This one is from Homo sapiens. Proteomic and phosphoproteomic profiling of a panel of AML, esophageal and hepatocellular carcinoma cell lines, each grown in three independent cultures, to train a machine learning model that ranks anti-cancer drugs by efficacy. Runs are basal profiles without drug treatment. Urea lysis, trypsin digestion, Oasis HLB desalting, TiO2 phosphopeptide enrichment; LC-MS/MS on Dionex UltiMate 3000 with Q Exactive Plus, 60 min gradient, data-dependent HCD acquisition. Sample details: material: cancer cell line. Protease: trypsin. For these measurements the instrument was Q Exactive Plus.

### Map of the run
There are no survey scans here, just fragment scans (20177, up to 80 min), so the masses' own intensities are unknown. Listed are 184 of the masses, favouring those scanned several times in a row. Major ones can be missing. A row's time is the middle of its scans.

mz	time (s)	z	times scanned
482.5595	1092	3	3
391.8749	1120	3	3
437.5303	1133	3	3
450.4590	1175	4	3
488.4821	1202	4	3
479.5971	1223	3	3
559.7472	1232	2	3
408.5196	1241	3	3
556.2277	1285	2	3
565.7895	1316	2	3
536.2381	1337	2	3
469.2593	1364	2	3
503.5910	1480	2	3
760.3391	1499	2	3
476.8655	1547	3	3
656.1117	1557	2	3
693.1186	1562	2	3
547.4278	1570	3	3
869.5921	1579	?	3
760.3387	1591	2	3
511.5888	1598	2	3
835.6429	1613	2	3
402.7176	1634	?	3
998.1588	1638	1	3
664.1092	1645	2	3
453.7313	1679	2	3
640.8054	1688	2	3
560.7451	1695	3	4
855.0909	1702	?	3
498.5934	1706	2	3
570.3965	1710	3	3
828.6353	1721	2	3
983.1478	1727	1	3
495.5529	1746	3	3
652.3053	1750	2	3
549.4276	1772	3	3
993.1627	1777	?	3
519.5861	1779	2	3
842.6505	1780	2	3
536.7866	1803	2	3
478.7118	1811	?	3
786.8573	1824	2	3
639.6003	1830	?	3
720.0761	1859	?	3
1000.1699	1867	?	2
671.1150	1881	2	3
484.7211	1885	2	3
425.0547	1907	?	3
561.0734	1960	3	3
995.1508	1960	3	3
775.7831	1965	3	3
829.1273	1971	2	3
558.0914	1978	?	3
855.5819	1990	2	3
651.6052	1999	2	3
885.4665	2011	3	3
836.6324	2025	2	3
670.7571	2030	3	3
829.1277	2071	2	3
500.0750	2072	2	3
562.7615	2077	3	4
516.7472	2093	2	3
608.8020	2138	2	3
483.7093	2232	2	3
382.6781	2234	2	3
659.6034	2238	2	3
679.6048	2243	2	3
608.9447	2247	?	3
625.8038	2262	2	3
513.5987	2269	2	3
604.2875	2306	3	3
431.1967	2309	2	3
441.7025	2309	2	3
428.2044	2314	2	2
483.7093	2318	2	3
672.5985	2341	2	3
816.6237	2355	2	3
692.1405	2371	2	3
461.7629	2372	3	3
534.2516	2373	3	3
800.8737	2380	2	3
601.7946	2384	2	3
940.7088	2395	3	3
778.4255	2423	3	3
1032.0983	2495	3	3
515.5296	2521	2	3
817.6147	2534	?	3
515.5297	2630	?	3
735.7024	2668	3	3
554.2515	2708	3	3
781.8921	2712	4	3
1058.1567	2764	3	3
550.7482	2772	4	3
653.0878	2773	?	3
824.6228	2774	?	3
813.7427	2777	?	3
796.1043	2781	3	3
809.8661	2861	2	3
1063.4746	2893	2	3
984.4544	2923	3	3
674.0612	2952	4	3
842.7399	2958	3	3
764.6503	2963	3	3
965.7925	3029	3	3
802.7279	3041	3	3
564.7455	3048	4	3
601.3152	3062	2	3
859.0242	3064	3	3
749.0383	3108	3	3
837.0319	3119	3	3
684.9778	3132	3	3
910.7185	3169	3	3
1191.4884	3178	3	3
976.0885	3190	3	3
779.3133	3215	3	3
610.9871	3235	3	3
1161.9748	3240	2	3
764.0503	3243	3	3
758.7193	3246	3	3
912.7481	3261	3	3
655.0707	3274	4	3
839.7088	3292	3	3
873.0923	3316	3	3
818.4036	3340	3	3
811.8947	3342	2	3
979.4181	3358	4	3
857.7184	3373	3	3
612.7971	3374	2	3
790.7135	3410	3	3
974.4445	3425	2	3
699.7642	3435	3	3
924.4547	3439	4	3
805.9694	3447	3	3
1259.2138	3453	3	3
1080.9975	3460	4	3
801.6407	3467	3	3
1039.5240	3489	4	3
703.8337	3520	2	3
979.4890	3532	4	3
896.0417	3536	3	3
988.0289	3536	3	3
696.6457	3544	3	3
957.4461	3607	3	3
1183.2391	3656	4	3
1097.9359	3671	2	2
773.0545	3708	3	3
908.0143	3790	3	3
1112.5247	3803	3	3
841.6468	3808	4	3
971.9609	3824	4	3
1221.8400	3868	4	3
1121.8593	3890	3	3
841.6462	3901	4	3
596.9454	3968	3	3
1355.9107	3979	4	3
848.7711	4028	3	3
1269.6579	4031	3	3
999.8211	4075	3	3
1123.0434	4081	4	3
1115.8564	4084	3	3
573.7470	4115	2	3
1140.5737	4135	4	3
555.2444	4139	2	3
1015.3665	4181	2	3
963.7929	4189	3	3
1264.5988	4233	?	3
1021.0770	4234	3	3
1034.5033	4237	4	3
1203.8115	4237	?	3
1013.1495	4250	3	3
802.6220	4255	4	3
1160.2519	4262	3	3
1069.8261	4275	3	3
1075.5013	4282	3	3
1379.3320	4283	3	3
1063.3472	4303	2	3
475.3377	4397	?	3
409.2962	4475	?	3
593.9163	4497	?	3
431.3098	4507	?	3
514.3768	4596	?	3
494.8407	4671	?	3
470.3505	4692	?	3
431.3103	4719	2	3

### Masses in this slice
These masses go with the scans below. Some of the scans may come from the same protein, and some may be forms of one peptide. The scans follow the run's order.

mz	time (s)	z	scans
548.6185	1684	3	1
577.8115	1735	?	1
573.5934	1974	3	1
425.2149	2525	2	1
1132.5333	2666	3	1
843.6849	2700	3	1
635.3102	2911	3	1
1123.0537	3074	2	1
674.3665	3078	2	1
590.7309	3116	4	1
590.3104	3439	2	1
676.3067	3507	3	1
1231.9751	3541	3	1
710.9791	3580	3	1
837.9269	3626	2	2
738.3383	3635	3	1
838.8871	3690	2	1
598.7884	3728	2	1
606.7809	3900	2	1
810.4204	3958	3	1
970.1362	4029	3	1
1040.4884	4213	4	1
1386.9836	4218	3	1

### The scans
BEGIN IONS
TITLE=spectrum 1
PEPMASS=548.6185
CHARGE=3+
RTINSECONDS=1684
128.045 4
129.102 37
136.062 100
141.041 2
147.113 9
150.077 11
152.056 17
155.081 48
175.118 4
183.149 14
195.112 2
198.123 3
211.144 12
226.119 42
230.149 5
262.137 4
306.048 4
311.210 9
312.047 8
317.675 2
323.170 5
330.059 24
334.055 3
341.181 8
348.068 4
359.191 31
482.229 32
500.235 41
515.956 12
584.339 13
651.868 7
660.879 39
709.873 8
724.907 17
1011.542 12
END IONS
Plausible peptides:
#1 PGAPLVTKES[Phospho]PKPDK [95%]
Source protein: Nck-associated protein 5-like (NCKAP5L, Q9HCH0)
Identified fragments:
m/z 129.102: y1-H2O
m/z 147.113: y1
m/z 155.081: b2
m/z 183.149: PL-CO internal
m/z 198.123: a3
m/z 211.144: PL internal
m/z 226.119: b3
m/z 230.149: TK internal
m/z 262.137: y2
m/z 323.170: b4
m/z 341.181: y3-H2O
m/z 359.191: y3
m/z 515.956: precursor-H3PO4+++
m/z 584.339: y5
m/z 660.879: y12-H3PO4++
m/z 709.873: y12++
m/z 724.907: y14-H3PO4++
m/z 1011.542: y9-H3PO4

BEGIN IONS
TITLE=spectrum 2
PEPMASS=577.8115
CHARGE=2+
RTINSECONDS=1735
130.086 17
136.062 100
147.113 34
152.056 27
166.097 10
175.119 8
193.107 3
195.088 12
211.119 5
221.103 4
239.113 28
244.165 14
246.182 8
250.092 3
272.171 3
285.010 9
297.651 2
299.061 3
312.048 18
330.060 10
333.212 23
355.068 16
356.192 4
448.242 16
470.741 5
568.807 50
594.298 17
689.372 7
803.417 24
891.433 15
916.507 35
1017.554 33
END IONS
Plausible peptides:
#1 HTLNQIDSVK [99%]
Source protein: Alpha-2-HS-glycoprotein (AHSG, P12763, Bos taurus), a common contaminant
Identified fragments:
m/z 130.086: y1-NH3
m/z 147.113: y1
m/z 211.119: a2
m/z 221.103: b2-H2O
m/z 239.113: b2
m/z 246.182: y2
m/z 297.651: b5++
m/z 333.212: y3
m/z 356.192: LNQ internal
m/z 448.242: y4
m/z 568.807: precursor-H2O++
m/z 594.298: b5
m/z 803.417: y7
m/z 891.433: b8-H2O
m/z 916.507: y8
m/z 1017.554: y9

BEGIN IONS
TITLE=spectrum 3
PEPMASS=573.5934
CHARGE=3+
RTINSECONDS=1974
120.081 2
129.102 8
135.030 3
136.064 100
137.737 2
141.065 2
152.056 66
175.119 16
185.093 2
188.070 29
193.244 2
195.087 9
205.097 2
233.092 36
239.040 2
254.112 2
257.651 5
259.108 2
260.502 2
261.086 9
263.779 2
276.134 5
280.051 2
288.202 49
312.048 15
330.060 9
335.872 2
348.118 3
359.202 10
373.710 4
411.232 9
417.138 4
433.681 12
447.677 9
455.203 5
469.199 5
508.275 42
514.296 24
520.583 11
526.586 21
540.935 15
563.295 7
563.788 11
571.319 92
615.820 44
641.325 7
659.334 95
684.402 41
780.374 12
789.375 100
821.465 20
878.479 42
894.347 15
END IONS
Plausible peptides:
#1 AS[Phospho]YSSQHGHLGPELR [99%]
Source protein: Catenin delta-2 (CTNND2, Q9UQB3)
Identified fragments:
m/z 141.065: b2-H3PO4
m/z 175.119: y1
m/z 195.087: HG internal
m/z 239.040: b2
m/z 257.651: y4++
m/z 288.202: y2
m/z 411.232: y7++
m/z 469.199: b9-H3PO4++
m/z 508.275: y9++
m/z 514.296: y4
m/z 540.935: precursor-H3PO4+++
m/z 563.295: y10-H2O++
m/z 563.788: y10-NH3++
m/z 571.319: y5
m/z 615.820: y11++
m/z 659.334: y12++
m/z 684.402: y6
m/z 821.465: y7
m/z 878.479: y8

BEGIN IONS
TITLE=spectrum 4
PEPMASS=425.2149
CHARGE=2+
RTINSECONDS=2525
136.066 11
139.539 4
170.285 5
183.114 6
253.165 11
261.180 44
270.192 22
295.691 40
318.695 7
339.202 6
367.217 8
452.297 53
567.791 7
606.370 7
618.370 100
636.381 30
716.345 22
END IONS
Plausible peptides:
#1 LRLS[Phospho]PSP [95%]
Source protein: Prelamin-A/C (LMNA, P02545)
Identified fragments:
m/z 253.165: b2-NH3
m/z 270.192: b2
m/z 318.695: b6-H3PO4++
m/z 452.297: b4-H3PO4
m/z 636.381: b6-H3PO4
m/z 716.345: b6-H2O

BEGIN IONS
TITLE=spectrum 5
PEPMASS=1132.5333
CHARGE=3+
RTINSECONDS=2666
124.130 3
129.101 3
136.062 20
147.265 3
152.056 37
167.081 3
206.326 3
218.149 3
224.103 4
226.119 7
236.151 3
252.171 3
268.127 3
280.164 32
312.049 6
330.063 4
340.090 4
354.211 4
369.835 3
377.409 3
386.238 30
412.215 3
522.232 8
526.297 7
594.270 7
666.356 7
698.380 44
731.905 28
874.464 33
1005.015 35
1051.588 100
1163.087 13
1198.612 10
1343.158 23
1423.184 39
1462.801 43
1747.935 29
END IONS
Plausible peptides:
#1 ATS[Phospho]PLC[Carbamidomethyl]TSTASMVSSSPSTPSNIPQKPSQPAAK [70%]
#2 AT[Phospho]SPLC[Carbamidomethyl]TSTASMVSSSPSTPSNIPQKPSQPAAK [10%]
#3 something else [20%]
Source protein: CAP-Gly domain-containing linker protein 1 (CLIP1, P30622), if the peptide is right
Identified fragments (first sequence):
m/z 129.101: y1-H2O
m/z 218.149: y2
m/z 226.119: PQ internal
m/z 340.090: b3
m/z 354.211: PQK internal
m/z 386.238: y4
m/z 526.297: y10++
m/z 666.356: PQKPSQ internal
m/z 698.380: y7
m/z 731.905: y14++
m/z 874.464: y17++
m/z 1005.015: y20++
m/z 1051.588: y10
m/z 1462.801: y14
m/z 1747.935: y17

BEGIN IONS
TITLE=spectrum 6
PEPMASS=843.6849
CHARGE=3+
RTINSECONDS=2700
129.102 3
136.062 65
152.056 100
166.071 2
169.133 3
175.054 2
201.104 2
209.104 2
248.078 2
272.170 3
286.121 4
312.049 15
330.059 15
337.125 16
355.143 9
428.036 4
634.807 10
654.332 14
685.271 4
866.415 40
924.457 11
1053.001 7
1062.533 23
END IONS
Plausible peptides:
#1 MPGMS[Phospho]PANPSLHS[Phospho]PVPDASHSPR [85%]
#2 something else [15%]
Source protein: Mediator of RNA polymerase II transcription subunit 14 (MED14, O60244)
Identified fragments:
m/z 201.104: a2
m/z 272.170: y2
m/z 286.121: b3
m/z 634.807: y12-H3PO4++
m/z 654.332: y6
m/z 685.271: b13-H3PO4++
m/z 866.415: y8
m/z 924.457: y18-H3PO4++
m/z 1062.533: y10

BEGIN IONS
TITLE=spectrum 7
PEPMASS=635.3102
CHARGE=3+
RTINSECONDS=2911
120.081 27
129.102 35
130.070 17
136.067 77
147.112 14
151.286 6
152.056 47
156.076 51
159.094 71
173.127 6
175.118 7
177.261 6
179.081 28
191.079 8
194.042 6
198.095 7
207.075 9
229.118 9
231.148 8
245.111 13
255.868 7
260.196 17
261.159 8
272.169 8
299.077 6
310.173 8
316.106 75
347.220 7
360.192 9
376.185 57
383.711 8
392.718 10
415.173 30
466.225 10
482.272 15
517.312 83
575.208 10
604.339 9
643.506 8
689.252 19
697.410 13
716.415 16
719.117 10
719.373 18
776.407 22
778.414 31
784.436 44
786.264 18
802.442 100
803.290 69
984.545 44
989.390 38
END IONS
Plausible peptides:
#1 KGIAFPTSISVNNC[Carbamidomethyl]VC[Carbamidomethyl]H [99%]
Source protein: Proliferation-associated protein 2G4 (PA2G4, Q9UQ80)
Identified fragments:
m/z 120.081: imm F
m/z 156.076: y1
m/z 316.106: y2
m/z 392.718: b8-H2O++
m/z 415.173: y3
m/z 517.312: b5
m/z 575.208: y4
m/z 689.252: y5
m/z 784.436: b8-H2O
m/z 786.264: y6-NH3
m/z 802.442: b8
m/z 803.290: y6
m/z 984.545: b10-H2O
m/z 989.390: y8

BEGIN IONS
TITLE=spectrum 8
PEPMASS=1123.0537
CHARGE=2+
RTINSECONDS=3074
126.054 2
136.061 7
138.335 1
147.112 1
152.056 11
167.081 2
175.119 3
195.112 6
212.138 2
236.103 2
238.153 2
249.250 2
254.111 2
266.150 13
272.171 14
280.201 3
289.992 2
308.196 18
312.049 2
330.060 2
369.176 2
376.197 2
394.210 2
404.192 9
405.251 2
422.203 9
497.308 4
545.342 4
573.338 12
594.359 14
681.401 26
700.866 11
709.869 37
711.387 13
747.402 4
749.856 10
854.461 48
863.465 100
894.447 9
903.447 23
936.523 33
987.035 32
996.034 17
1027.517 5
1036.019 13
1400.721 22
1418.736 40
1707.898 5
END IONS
Plausible peptides:
#1 SSPPAPPLPPGSGS[Phospho]PGTPQALPR [80%]
#2 SSPPAPPLPPGS[Phospho]GSPGTPQALPR [10%]
Source protein: SH3 domain-binding protein 1 (SH3BP1, Q9Y3L3)
Identified fragments (first sequence):
m/z 175.119: y1
m/z 195.112: PP internal
m/z 254.111: b3-H2O
m/z 266.150: PPA internal
m/z 272.171: y2
m/z 308.196: PPL internal
m/z 369.176: b4
m/z 405.251: PPLP internal
m/z 422.203: b5-H2O
m/z 573.338: PPAPPL internal
m/z 681.401: y6
m/z 700.866: y15-H3PO4++
m/z 747.402: b8
m/z 749.856: y15++
m/z 854.461: y18-H3PO4++
m/z 894.447: y18-H2O++
m/z 903.447: y18++
m/z 936.523: y9
m/z 987.035: y21-H3PO4++
m/z 1036.019: y21++
m/z 1400.721: y15-H3PO4
m/z 1707.898: y18-H3PO4

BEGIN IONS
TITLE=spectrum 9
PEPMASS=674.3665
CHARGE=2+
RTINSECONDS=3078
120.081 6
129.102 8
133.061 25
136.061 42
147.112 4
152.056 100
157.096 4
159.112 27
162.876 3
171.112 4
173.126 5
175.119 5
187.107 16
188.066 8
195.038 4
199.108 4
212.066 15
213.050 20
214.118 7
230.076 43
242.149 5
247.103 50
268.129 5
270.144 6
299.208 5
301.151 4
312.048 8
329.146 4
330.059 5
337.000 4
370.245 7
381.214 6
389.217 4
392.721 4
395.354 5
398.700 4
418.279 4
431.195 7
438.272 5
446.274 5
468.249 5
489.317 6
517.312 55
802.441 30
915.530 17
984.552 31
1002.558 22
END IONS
Against scan 7, this peptide measures about 556.19 Da lighter. Recurring here: scan 7's b5 and b8. Shifted by that mass: that scan's y5 to 133.061 (y1 here), y6 to 247.103 (y2 here).
Plausible peptides:
#1 KGIAFPTSISVNN [99%]
Source protein: Proliferation-associated protein 2G4 (PA2G4, Q9UQ80)
Identified fragments:
m/z 120.081: imm F
m/z 133.061: y1
m/z 159.112: SV-CO internal
m/z 171.112: GI internal
m/z 187.107: SV internal
m/z 199.108: PT internal
m/z 214.118: VN internal
m/z 230.076: y2-NH3
m/z 242.149: GIA internal
m/z 247.103: y2
m/z 299.208: b3
m/z 301.151: SVN internal
m/z 329.146: y3-NH3
m/z 370.245: b4
m/z 389.217: GIAF internal
m/z 392.721: b8-H2O++
m/z 489.317: a5
m/z 517.312: b5
m/z 802.441: b8
m/z 915.530: b9
m/z 984.552: b10-H2O
m/z 1002.558: b10

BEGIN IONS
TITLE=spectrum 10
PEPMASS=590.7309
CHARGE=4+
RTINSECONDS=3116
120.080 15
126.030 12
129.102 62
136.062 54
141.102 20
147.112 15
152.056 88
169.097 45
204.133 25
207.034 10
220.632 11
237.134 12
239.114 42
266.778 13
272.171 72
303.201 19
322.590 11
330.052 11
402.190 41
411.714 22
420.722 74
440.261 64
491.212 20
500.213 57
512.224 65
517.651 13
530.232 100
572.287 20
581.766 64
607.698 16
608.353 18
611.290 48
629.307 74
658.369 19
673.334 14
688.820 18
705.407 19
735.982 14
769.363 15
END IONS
Plausible peptides:
#1 HTFSGVAS[Phospho]VES[Phospho]S[Phospho]SGEAFHVGK [35%]
#2 HTFSGVAS[Phospho]VES[Phospho]SS[Phospho]GEAFHVGK [25%]
#3 HTFSGVAS[Phospho]VESS[Phospho]S[Phospho]GEAFHVGK [15%]
#4 HTFSGVASVES[Phospho]S[Phospho]S[Phospho]GEAFHVGK [5%]
#5 something else [20%]
Source protein: Alpha-2-HS-glycoprotein (AHSG, P12763, Bos taurus), a common contaminant
Identified fragments (first sequence):
m/z 120.080: imm F
m/z 129.102: y1-H2O
m/z 147.112: y1
m/z 204.133: y2
m/z 220.632: y4++
m/z 239.114: b2
m/z 303.201: y3
m/z 440.261: y4
m/z 512.224: b5-H2O
m/z 530.232: b5
m/z 611.290: b6-H2O
m/z 629.307: b6
m/z 658.369: y6
m/z 769.363: b8-H3PO4

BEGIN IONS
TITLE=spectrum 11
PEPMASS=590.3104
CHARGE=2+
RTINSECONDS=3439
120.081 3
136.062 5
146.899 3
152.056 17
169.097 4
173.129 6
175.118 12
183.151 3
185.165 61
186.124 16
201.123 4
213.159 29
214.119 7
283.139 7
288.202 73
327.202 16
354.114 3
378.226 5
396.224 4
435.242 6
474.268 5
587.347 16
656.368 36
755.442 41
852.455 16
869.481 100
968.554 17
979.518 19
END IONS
Plausible peptides:
#1 IVNVS[Phospho]LADLR [99%]
Source protein: Pleckstrin homology domain-containing family A member 5 (PLEKHA5, Q9HAU0)
Identified fragments:
m/z 175.118: y1
m/z 185.165: a2
m/z 186.124: VN-CO internal
m/z 213.159: b2
m/z 214.119: VN internal
m/z 288.202: y2
m/z 327.202: b3
m/z 378.226: y7-H3PO4++
m/z 435.242: y8-H3PO4++
m/z 474.268: y4
m/z 587.347: y5
m/z 656.368: y6-H3PO4
m/z 755.442: y7-H3PO4
m/z 869.481: y8-H3PO4
m/z 968.554: y9-H3PO4

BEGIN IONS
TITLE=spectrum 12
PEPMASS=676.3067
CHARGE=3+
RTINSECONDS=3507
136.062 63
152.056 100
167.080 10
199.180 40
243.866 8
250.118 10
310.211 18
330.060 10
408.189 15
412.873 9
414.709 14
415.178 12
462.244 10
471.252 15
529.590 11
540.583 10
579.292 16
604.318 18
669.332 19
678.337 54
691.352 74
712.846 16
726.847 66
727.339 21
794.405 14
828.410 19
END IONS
Plausible peptides:
#1 LLT[Phospho]PS[Phospho]PTTDLHSGLQMR [90%]
#2 LLT[Phospho]PSPT[Phospho]TDLHSGLQMR [5%]
Source protein: Pleckstrin homology domain-containing family A member 4 (PLEKHA4, Q9H4M7)
Identified fragments (first sequence):
m/z 199.180: a2
m/z 310.211: b3-H3PO4
m/z 408.189: b3
m/z 414.709: y7++
m/z 415.178: PTTD internal
m/z 462.244: y8-H2O++
m/z 471.252: y8++
m/z 579.292: y10++
m/z 604.318: y5
m/z 669.332: y12-H2O++
m/z 678.337: y12++
m/z 691.352: y6
m/z 712.846: y13-H3PO4++
m/z 828.410: y7

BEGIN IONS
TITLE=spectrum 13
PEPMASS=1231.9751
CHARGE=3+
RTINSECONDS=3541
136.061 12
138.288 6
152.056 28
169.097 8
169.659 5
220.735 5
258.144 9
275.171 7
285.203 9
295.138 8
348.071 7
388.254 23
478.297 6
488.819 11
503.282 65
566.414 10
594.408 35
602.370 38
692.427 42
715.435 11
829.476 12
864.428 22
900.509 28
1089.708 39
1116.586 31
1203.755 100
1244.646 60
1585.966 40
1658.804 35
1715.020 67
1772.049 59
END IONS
Plausible peptides:
#1 RKPVLPALTINPTIAEGPS[Phospho]PTSEGASEANLVDLQK [95%]
Source protein: Dual specificity mitogen-activated protein kinase kinase 2 (MAP2K2, P36507)
Identified fragments:
m/z 169.097: PA internal
m/z 258.144: y2-NH3
m/z 275.171: y2
m/z 285.203: b2
m/z 388.254: y3
m/z 488.819: b9++
m/z 503.282: y4
m/z 566.414: a5
m/z 594.408: b5
m/z 692.427: b13-H2O++
m/z 715.435: y6
m/z 829.476: y7
m/z 864.428: y17-H3PO4++
m/z 900.509: y8
m/z 1089.708: b10
m/z 1116.586: y10
m/z 1203.755: b11
m/z 1244.646: y12
m/z 1585.966: b15
m/z 1658.804: y16
m/z 1715.020: b16
m/z 1772.049: b17

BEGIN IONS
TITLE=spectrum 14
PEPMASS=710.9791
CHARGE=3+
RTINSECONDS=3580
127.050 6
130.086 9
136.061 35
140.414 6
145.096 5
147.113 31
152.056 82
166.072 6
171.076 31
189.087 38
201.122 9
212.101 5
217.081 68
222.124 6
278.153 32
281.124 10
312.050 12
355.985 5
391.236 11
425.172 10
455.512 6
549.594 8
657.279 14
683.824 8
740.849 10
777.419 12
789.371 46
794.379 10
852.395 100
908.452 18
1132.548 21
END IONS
Plausible peptides:
#1 TDLGS[Phospho]PNSFSHMSEGILMK [99%]
Source protein: Zinc finger FYVE domain-containing protein 9 (ZFYVE9, O95405)
Identified fragments:
m/z 130.086: y1-NH3
m/z 147.113: y1
m/z 189.087: a2
m/z 212.101: PN internal
m/z 217.081: b2
m/z 278.153: y2
m/z 391.236: y3
m/z 683.824: y12++
m/z 740.849: y13++
m/z 777.419: y7
m/z 789.371: y14++
m/z 852.395: y16-H3PO4++
m/z 908.452: y8
m/z 1132.548: y10

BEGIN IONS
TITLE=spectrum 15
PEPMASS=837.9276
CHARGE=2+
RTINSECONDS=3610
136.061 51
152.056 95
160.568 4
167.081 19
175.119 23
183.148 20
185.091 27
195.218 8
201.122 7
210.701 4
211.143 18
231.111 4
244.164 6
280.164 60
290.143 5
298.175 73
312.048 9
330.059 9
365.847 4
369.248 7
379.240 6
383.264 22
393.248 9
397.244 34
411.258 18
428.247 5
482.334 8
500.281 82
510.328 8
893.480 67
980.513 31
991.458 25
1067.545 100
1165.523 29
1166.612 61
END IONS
Plausible peptides:
#1 IPSIVSSPLNS[Phospho]PLDR [99%]
Source protein: Nuclear pore complex protein Nup153 (NUP153, P49790)
Identified fragments:
m/z 167.081: PS-H2O internal
m/z 175.119: y1
m/z 183.148: a2
m/z 185.091: PS internal
m/z 201.122: SI internal
m/z 211.143: b2
m/z 280.164: b3-H2O
m/z 290.143: y2
m/z 298.175: b3
m/z 383.264: a4
m/z 393.248: b4-H2O
m/z 397.244: PSIV internal
m/z 411.258: b4
m/z 482.334: a5
m/z 500.281: y4
m/z 510.328: b5
m/z 893.480: y8-H3PO4
m/z 980.513: y9-H3PO4
m/z 991.458: y8
m/z 1067.545: y10-H3PO4
m/z 1165.523: y10
m/z 1166.612: y11-H3PO4

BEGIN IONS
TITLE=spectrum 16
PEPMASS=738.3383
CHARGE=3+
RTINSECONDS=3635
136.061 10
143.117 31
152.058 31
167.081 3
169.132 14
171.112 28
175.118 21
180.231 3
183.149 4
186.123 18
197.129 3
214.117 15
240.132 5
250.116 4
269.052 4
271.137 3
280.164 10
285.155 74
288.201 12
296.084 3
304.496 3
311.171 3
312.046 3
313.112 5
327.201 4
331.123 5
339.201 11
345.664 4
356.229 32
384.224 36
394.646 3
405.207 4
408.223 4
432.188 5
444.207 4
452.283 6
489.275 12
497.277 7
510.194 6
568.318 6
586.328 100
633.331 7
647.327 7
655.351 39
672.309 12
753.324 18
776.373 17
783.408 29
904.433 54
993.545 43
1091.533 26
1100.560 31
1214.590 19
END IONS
Plausible peptides:
#1 GLNVIGASDQS[Phospho]PLQS[Phospho]PSNLR [60%]
#2 GLNVIGAS[Phospho]DQSPLQS[Phospho]PSNLR [40%]
Source protein: Pleckstrin homology domain-containing family A member 5 (PLEKHA5, Q9HAU0)
Identified fragments (first sequence):
m/z 143.117: a2
m/z 171.112: b2
m/z 175.118: y1
m/z 186.123: NV-CO internal
m/z 214.117: NV internal
m/z 285.155: b3
m/z 288.201: y2
m/z 313.112: SDQ-H2O internal
m/z 327.201: LNV internal
m/z 331.123: SDQ internal
m/z 339.201: PLQ internal
m/z 356.229: a4
m/z 384.224: b4
m/z 432.188: y7-H2O++
m/z 489.275: y4
m/z 497.277: y9-H3PO4++
m/z 568.318: y5-H2O
m/z 586.328: y5
m/z 655.351: y6-H3PO4
m/z 753.324: y6
m/z 783.408: y7-H3PO4
m/z 993.545: y9-H3PO4

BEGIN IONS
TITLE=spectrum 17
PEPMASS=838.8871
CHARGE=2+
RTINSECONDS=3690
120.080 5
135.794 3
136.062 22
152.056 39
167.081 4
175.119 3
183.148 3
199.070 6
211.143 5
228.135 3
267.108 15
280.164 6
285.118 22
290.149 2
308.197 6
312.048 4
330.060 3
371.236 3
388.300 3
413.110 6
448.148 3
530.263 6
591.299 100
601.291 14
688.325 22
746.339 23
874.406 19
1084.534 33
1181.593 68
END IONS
Plausible peptides:
#1 NTS[Phospho]LPPLWSPEAER [80%]
#2 NT[Phospho]SLPPLWSPEAER [15%]
Source protein: Nuclear pore complex protein Nup153 (NUP153, P49790)
Identified fragments (first sequence):
m/z 175.119: y1
m/z 183.148: LP-CO internal
m/z 199.070: b2-NH3
m/z 211.143: LP internal
m/z 285.118: b3-H3PO4
m/z 308.197: LPP internal
m/z 591.299: y10++
m/z 601.291: y5
m/z 688.325: y6
m/z 874.406: y7
m/z 1084.534: y9
m/z 1181.593: y10

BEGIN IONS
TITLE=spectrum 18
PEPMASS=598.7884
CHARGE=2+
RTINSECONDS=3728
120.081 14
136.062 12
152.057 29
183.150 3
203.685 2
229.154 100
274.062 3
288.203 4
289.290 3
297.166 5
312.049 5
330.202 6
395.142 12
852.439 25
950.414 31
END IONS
Plausible peptides:
#1 ARS[Phospho]PDLFTPL [65%]
#2 something else [35%]
Source protein: Pleckstrin homology domain-containing family A member 4 (PLEKHA4, Q9H4M7), if the peptide is right
Identified fragments:
m/z 120.081: imm F
m/z 229.154: y2
m/z 297.166: b3-H3PO4
m/z 330.202: y3
m/z 395.142: b3
m/z 950.414: b8-H2O

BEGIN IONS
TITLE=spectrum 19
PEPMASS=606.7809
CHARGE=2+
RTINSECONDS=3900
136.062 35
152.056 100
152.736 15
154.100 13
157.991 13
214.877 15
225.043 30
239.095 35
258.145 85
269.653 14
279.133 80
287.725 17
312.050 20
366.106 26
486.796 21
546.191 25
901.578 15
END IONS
Plausible peptides:
#1 SGIIPTS[Phospho]PTPY [30%]
#2 SGIIPTSPT[Phospho]PY [15%]
#3 something else [55%]
Source protein: MAP kinase-activated protein kinase 5 (MAPKAPK5, Q8IW41), if the peptide is right
Identified fragments (first sequence):
m/z 258.145: b3
m/z 279.133: y2
m/z 366.106: PTS[Phospho] internal

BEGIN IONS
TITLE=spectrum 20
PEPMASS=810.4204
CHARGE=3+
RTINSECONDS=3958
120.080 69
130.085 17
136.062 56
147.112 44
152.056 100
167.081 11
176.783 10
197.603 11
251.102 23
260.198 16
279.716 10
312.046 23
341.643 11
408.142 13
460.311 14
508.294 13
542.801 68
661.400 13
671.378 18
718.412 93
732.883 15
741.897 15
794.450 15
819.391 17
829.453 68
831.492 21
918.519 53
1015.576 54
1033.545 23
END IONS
Plausible peptides:
#1 KPAFNLSAFGTLS[Phospho]PSLGNSSILK [85%]
#2 KPAFNLSAFGT[Phospho]LSPSLGNSSILK [10%]
Source protein: Nuclear pore complex protein Nup153 (NUP153, P49790)
Identified fragments (first sequence):
m/z 120.080: imm F
m/z 130.085: y1-NH3
m/z 147.112: y1
m/z 260.198: y2
m/z 460.311: y4
m/z 508.294: y10++
m/z 542.801: y11-H3PO4++
m/z 661.400: y6
m/z 671.378: b6
m/z 718.412: y7
m/z 829.453: b8
m/z 831.492: y8
m/z 918.519: y9
m/z 1015.576: y10
m/z 1033.545: b10

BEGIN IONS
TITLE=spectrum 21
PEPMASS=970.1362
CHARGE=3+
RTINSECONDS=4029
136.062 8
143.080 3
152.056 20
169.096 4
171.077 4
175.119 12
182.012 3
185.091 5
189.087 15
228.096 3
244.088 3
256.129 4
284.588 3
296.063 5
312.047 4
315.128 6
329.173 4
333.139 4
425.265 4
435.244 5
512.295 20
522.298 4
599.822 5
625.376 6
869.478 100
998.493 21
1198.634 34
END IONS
Plausible peptides:
#1 STGSPASLASNLEISQS[Phospho]PTMPFLSLHR [55%]
#2 STGSPASLASNLEIS[Phospho]QSPTMPFLSLHR [15%]
#3 STGSPAS[Phospho]LASNLEISQSPTMPFLSLHR [10%]
#4 STGSPASLAS[Phospho]NLEISQSPTMPFLSLHR [10%]
#5 something else [10%]
Source protein: TIR domain-containing adapter molecule 1 (TICAM1, Q8IUC6)
Identified fragments (first sequence):
m/z 171.077: b2-H2O
m/z 175.119: y1
m/z 189.087: b2
m/z 228.096: b3-H2O
m/z 256.129: SPA internal
m/z 315.128: b4-H2O
m/z 333.139: b4
m/z 425.265: y3
m/z 512.295: y4
m/z 599.822: y10++
m/z 625.376: y5
m/z 1198.634: y10

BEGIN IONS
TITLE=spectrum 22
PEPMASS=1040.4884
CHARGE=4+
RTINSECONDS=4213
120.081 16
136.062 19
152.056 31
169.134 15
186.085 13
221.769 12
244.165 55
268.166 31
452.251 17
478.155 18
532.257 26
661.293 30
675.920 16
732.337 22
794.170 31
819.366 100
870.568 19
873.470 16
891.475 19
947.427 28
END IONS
Plausible peptides:
#1 GPLPSPTAGLEESSGQGPSS[Phospho]PVALLGQVQDFQQSAEC[Carbamidomethyl]QPK [30%]
#2 GPLPSPTAGLEESSGQGPS[Phospho]SPVALLGQVQDFQQSAEC[Carbamidomethyl]QPK [5%]
#3 GPLPSPTAGLEES[Phospho]SGQGPSSPVALLGQVQDFQQSAEC[Carbamidomethyl]QPK [5%]
#4 GPLPSPTAGLEESS[Phospho]GQGPSSPVALLGQVQDFQQSAEC[Carbamidomethyl]QPK [5%]
#5 something else [55%]
Source protein: Pleckstrin homology domain-containing family G member 3 (PLEKHG3, A1L390), if the peptide is right
Identified fragments (first sequence):
m/z 120.081: imm F
m/z 244.165: y2
m/z 268.166: b3
m/z 452.251: b5
m/z 532.257: y4
m/z 661.293: y5
m/z 732.337: y6
m/z 819.366: y7
m/z 947.427: y8

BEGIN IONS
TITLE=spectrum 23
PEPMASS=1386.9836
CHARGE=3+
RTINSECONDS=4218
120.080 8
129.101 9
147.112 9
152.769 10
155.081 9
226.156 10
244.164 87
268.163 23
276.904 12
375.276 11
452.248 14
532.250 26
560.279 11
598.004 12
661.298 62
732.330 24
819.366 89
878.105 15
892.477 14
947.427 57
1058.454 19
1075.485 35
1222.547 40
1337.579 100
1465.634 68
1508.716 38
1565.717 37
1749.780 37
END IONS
Plausible peptides:
#1 GPLPSPTAGLEESSGQGPSS[Phospho]PVALLGQVQDFQQSAEC[Carbamidomethyl]QPK [70%]
#2 GPLPSPTAGLEESSGQGPS[Phospho]SPVALLGQVQDFQQSAEC[Carbamidomethyl]QPK [15%]
#3 something else [15%]
Source protein: Pleckstrin homology domain-containing family G member 3 (PLEKHG3, A1L390)
Identified fragments (first sequence):
m/z 120.080: imm F
m/z 129.101: y1-H2O
m/z 147.112: y1
m/z 155.081: b2
m/z 226.156: y2-H2O
m/z 244.164: y2
m/z 268.163: b3
m/z 452.248: b5
m/z 532.250: y4
m/z 661.298: y5
m/z 732.330: y6
m/z 819.366: y7
m/z 947.427: y8
m/z 1058.454: y9-NH3
m/z 1075.485: y9
m/z 1222.547: y10
m/z 1337.579: y11
m/z 1465.634: y12
m/z 1508.716: b16
m/z 1565.717: b17
m/z 1749.780: y15

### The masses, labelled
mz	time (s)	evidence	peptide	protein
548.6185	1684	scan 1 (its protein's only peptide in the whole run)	PGAPLVTKES[Phospho]PKPDK	NCKAP5L (rests on one peptide)
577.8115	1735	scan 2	HTLNQIDSVK	AHSG of Bos taurus, a contaminant
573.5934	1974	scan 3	AS[Phospho]YSSQHGHLGPELR	CTNND2
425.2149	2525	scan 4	LRLS[Phospho]PSP	LMNA
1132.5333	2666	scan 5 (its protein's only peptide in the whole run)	ATS[Phospho]PLC[Carbamidomethyl]TSTASMVSSSPSTPSNIPQKPSQPAAK (uncertain)	CLIP1, if the peptide is right (rests on one peptide)
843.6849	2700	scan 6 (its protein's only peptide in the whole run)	MPGMS[Phospho]PANPSLHS[Phospho]PVPDASHSPR	MED14 (rests on one peptide)
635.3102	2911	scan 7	KGIAFPTSISVNNC[Carbamidomethyl]VC[Carbamidomethyl]H	PA2G4
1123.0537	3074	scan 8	SSPPAPPLPPGSGS[Phospho]PGTPQALPR (site uncertain)	SH3BP1
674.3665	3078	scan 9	KGIAFPTSISVNN	PA2G4
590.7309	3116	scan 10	HTFSGVAS[Phospho]VES[Phospho]S[Phospho]SGEAFHVGK (site uncertain)	AHSG of Bos taurus, a contaminant
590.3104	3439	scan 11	IVNVS[Phospho]LADLR	PLEKHA5
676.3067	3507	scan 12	LLT[Phospho]PS[Phospho]PTTDLHSGLQMR (site uncertain)	PLEKHA4
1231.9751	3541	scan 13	RKPVLPALTINPTIAEGPS[Phospho]PTSEGASEANLVDLQK	MAP2K2
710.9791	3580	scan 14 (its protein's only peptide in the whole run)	TDLGS[Phospho]PNSFSHMSEGILMK	ZFYVE9 (rests on one peptide)
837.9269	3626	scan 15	IPSIVSSPLNS[Phospho]PLDR	NUP153
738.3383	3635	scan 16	GLNVIGASDQS[Phospho]PLQS[Phospho]PSNLR (site uncertain)	PLEKHA5
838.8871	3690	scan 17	NTS[Phospho]LPPLWSPEAER (site uncertain)	NUP153
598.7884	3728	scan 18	ARS[Phospho]PDLFTPL (uncertain)	PLEKHA4, if the peptide is right
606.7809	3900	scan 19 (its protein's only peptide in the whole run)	SGIIPTS[Phospho]PTPY (only a guess)	MAPKAPK5, if the peptide is right (rests on one peptide)
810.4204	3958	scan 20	KPAFNLSAFGTLS[Phospho]PSLGNSSILK (site uncertain)	NUP153
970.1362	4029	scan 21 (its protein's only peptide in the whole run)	STGSPASLASNLEISQS[Phospho]PTMPFLSLHR (site uncertain)	TICAM1 (rests on one peptide)
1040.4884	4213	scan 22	GPLPSPTAGLEESSGQGPSS[Phospho]PVALLGQVQDFQQSAEC[Carbamidomethyl]QPK (only a guess)	PLEKHG3, if the peptide is right
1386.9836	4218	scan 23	GPLPSPTAGLEESSGQGPSS[Phospho]PVALLGQVQDFQQSAEC[Carbamidomethyl]QPK (site uncertain)	PLEKHG3

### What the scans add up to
- Scans 2 and 10: 2 peptides of Alpha-2-HS-glycoprotein (AHSG, P12763, Bos taurus), a common contaminant. These scans cover residues 58-67 and 313-333 of its 359 residues.
- Scans 7 and 9: 2 peptides of Proliferation-associated protein 2G4 (PA2G4, Q9UQ80). These scans cover residues 72-88 of its 394 residues.
- Scans 11 and 16: 2 peptides of Pleckstrin homology domain-containing family A member 5 (PLEKHA5, Q9HAU0). These scans cover residues 378-387 and 923-942 of its 1116 residues.
- Scans 15, 17 and 20: 3 peptides of Nuclear pore complex protein Nup153 (NUP153, P49790). These scans cover residues 201-214, 228-250 and 328-342 of its 1475 residues.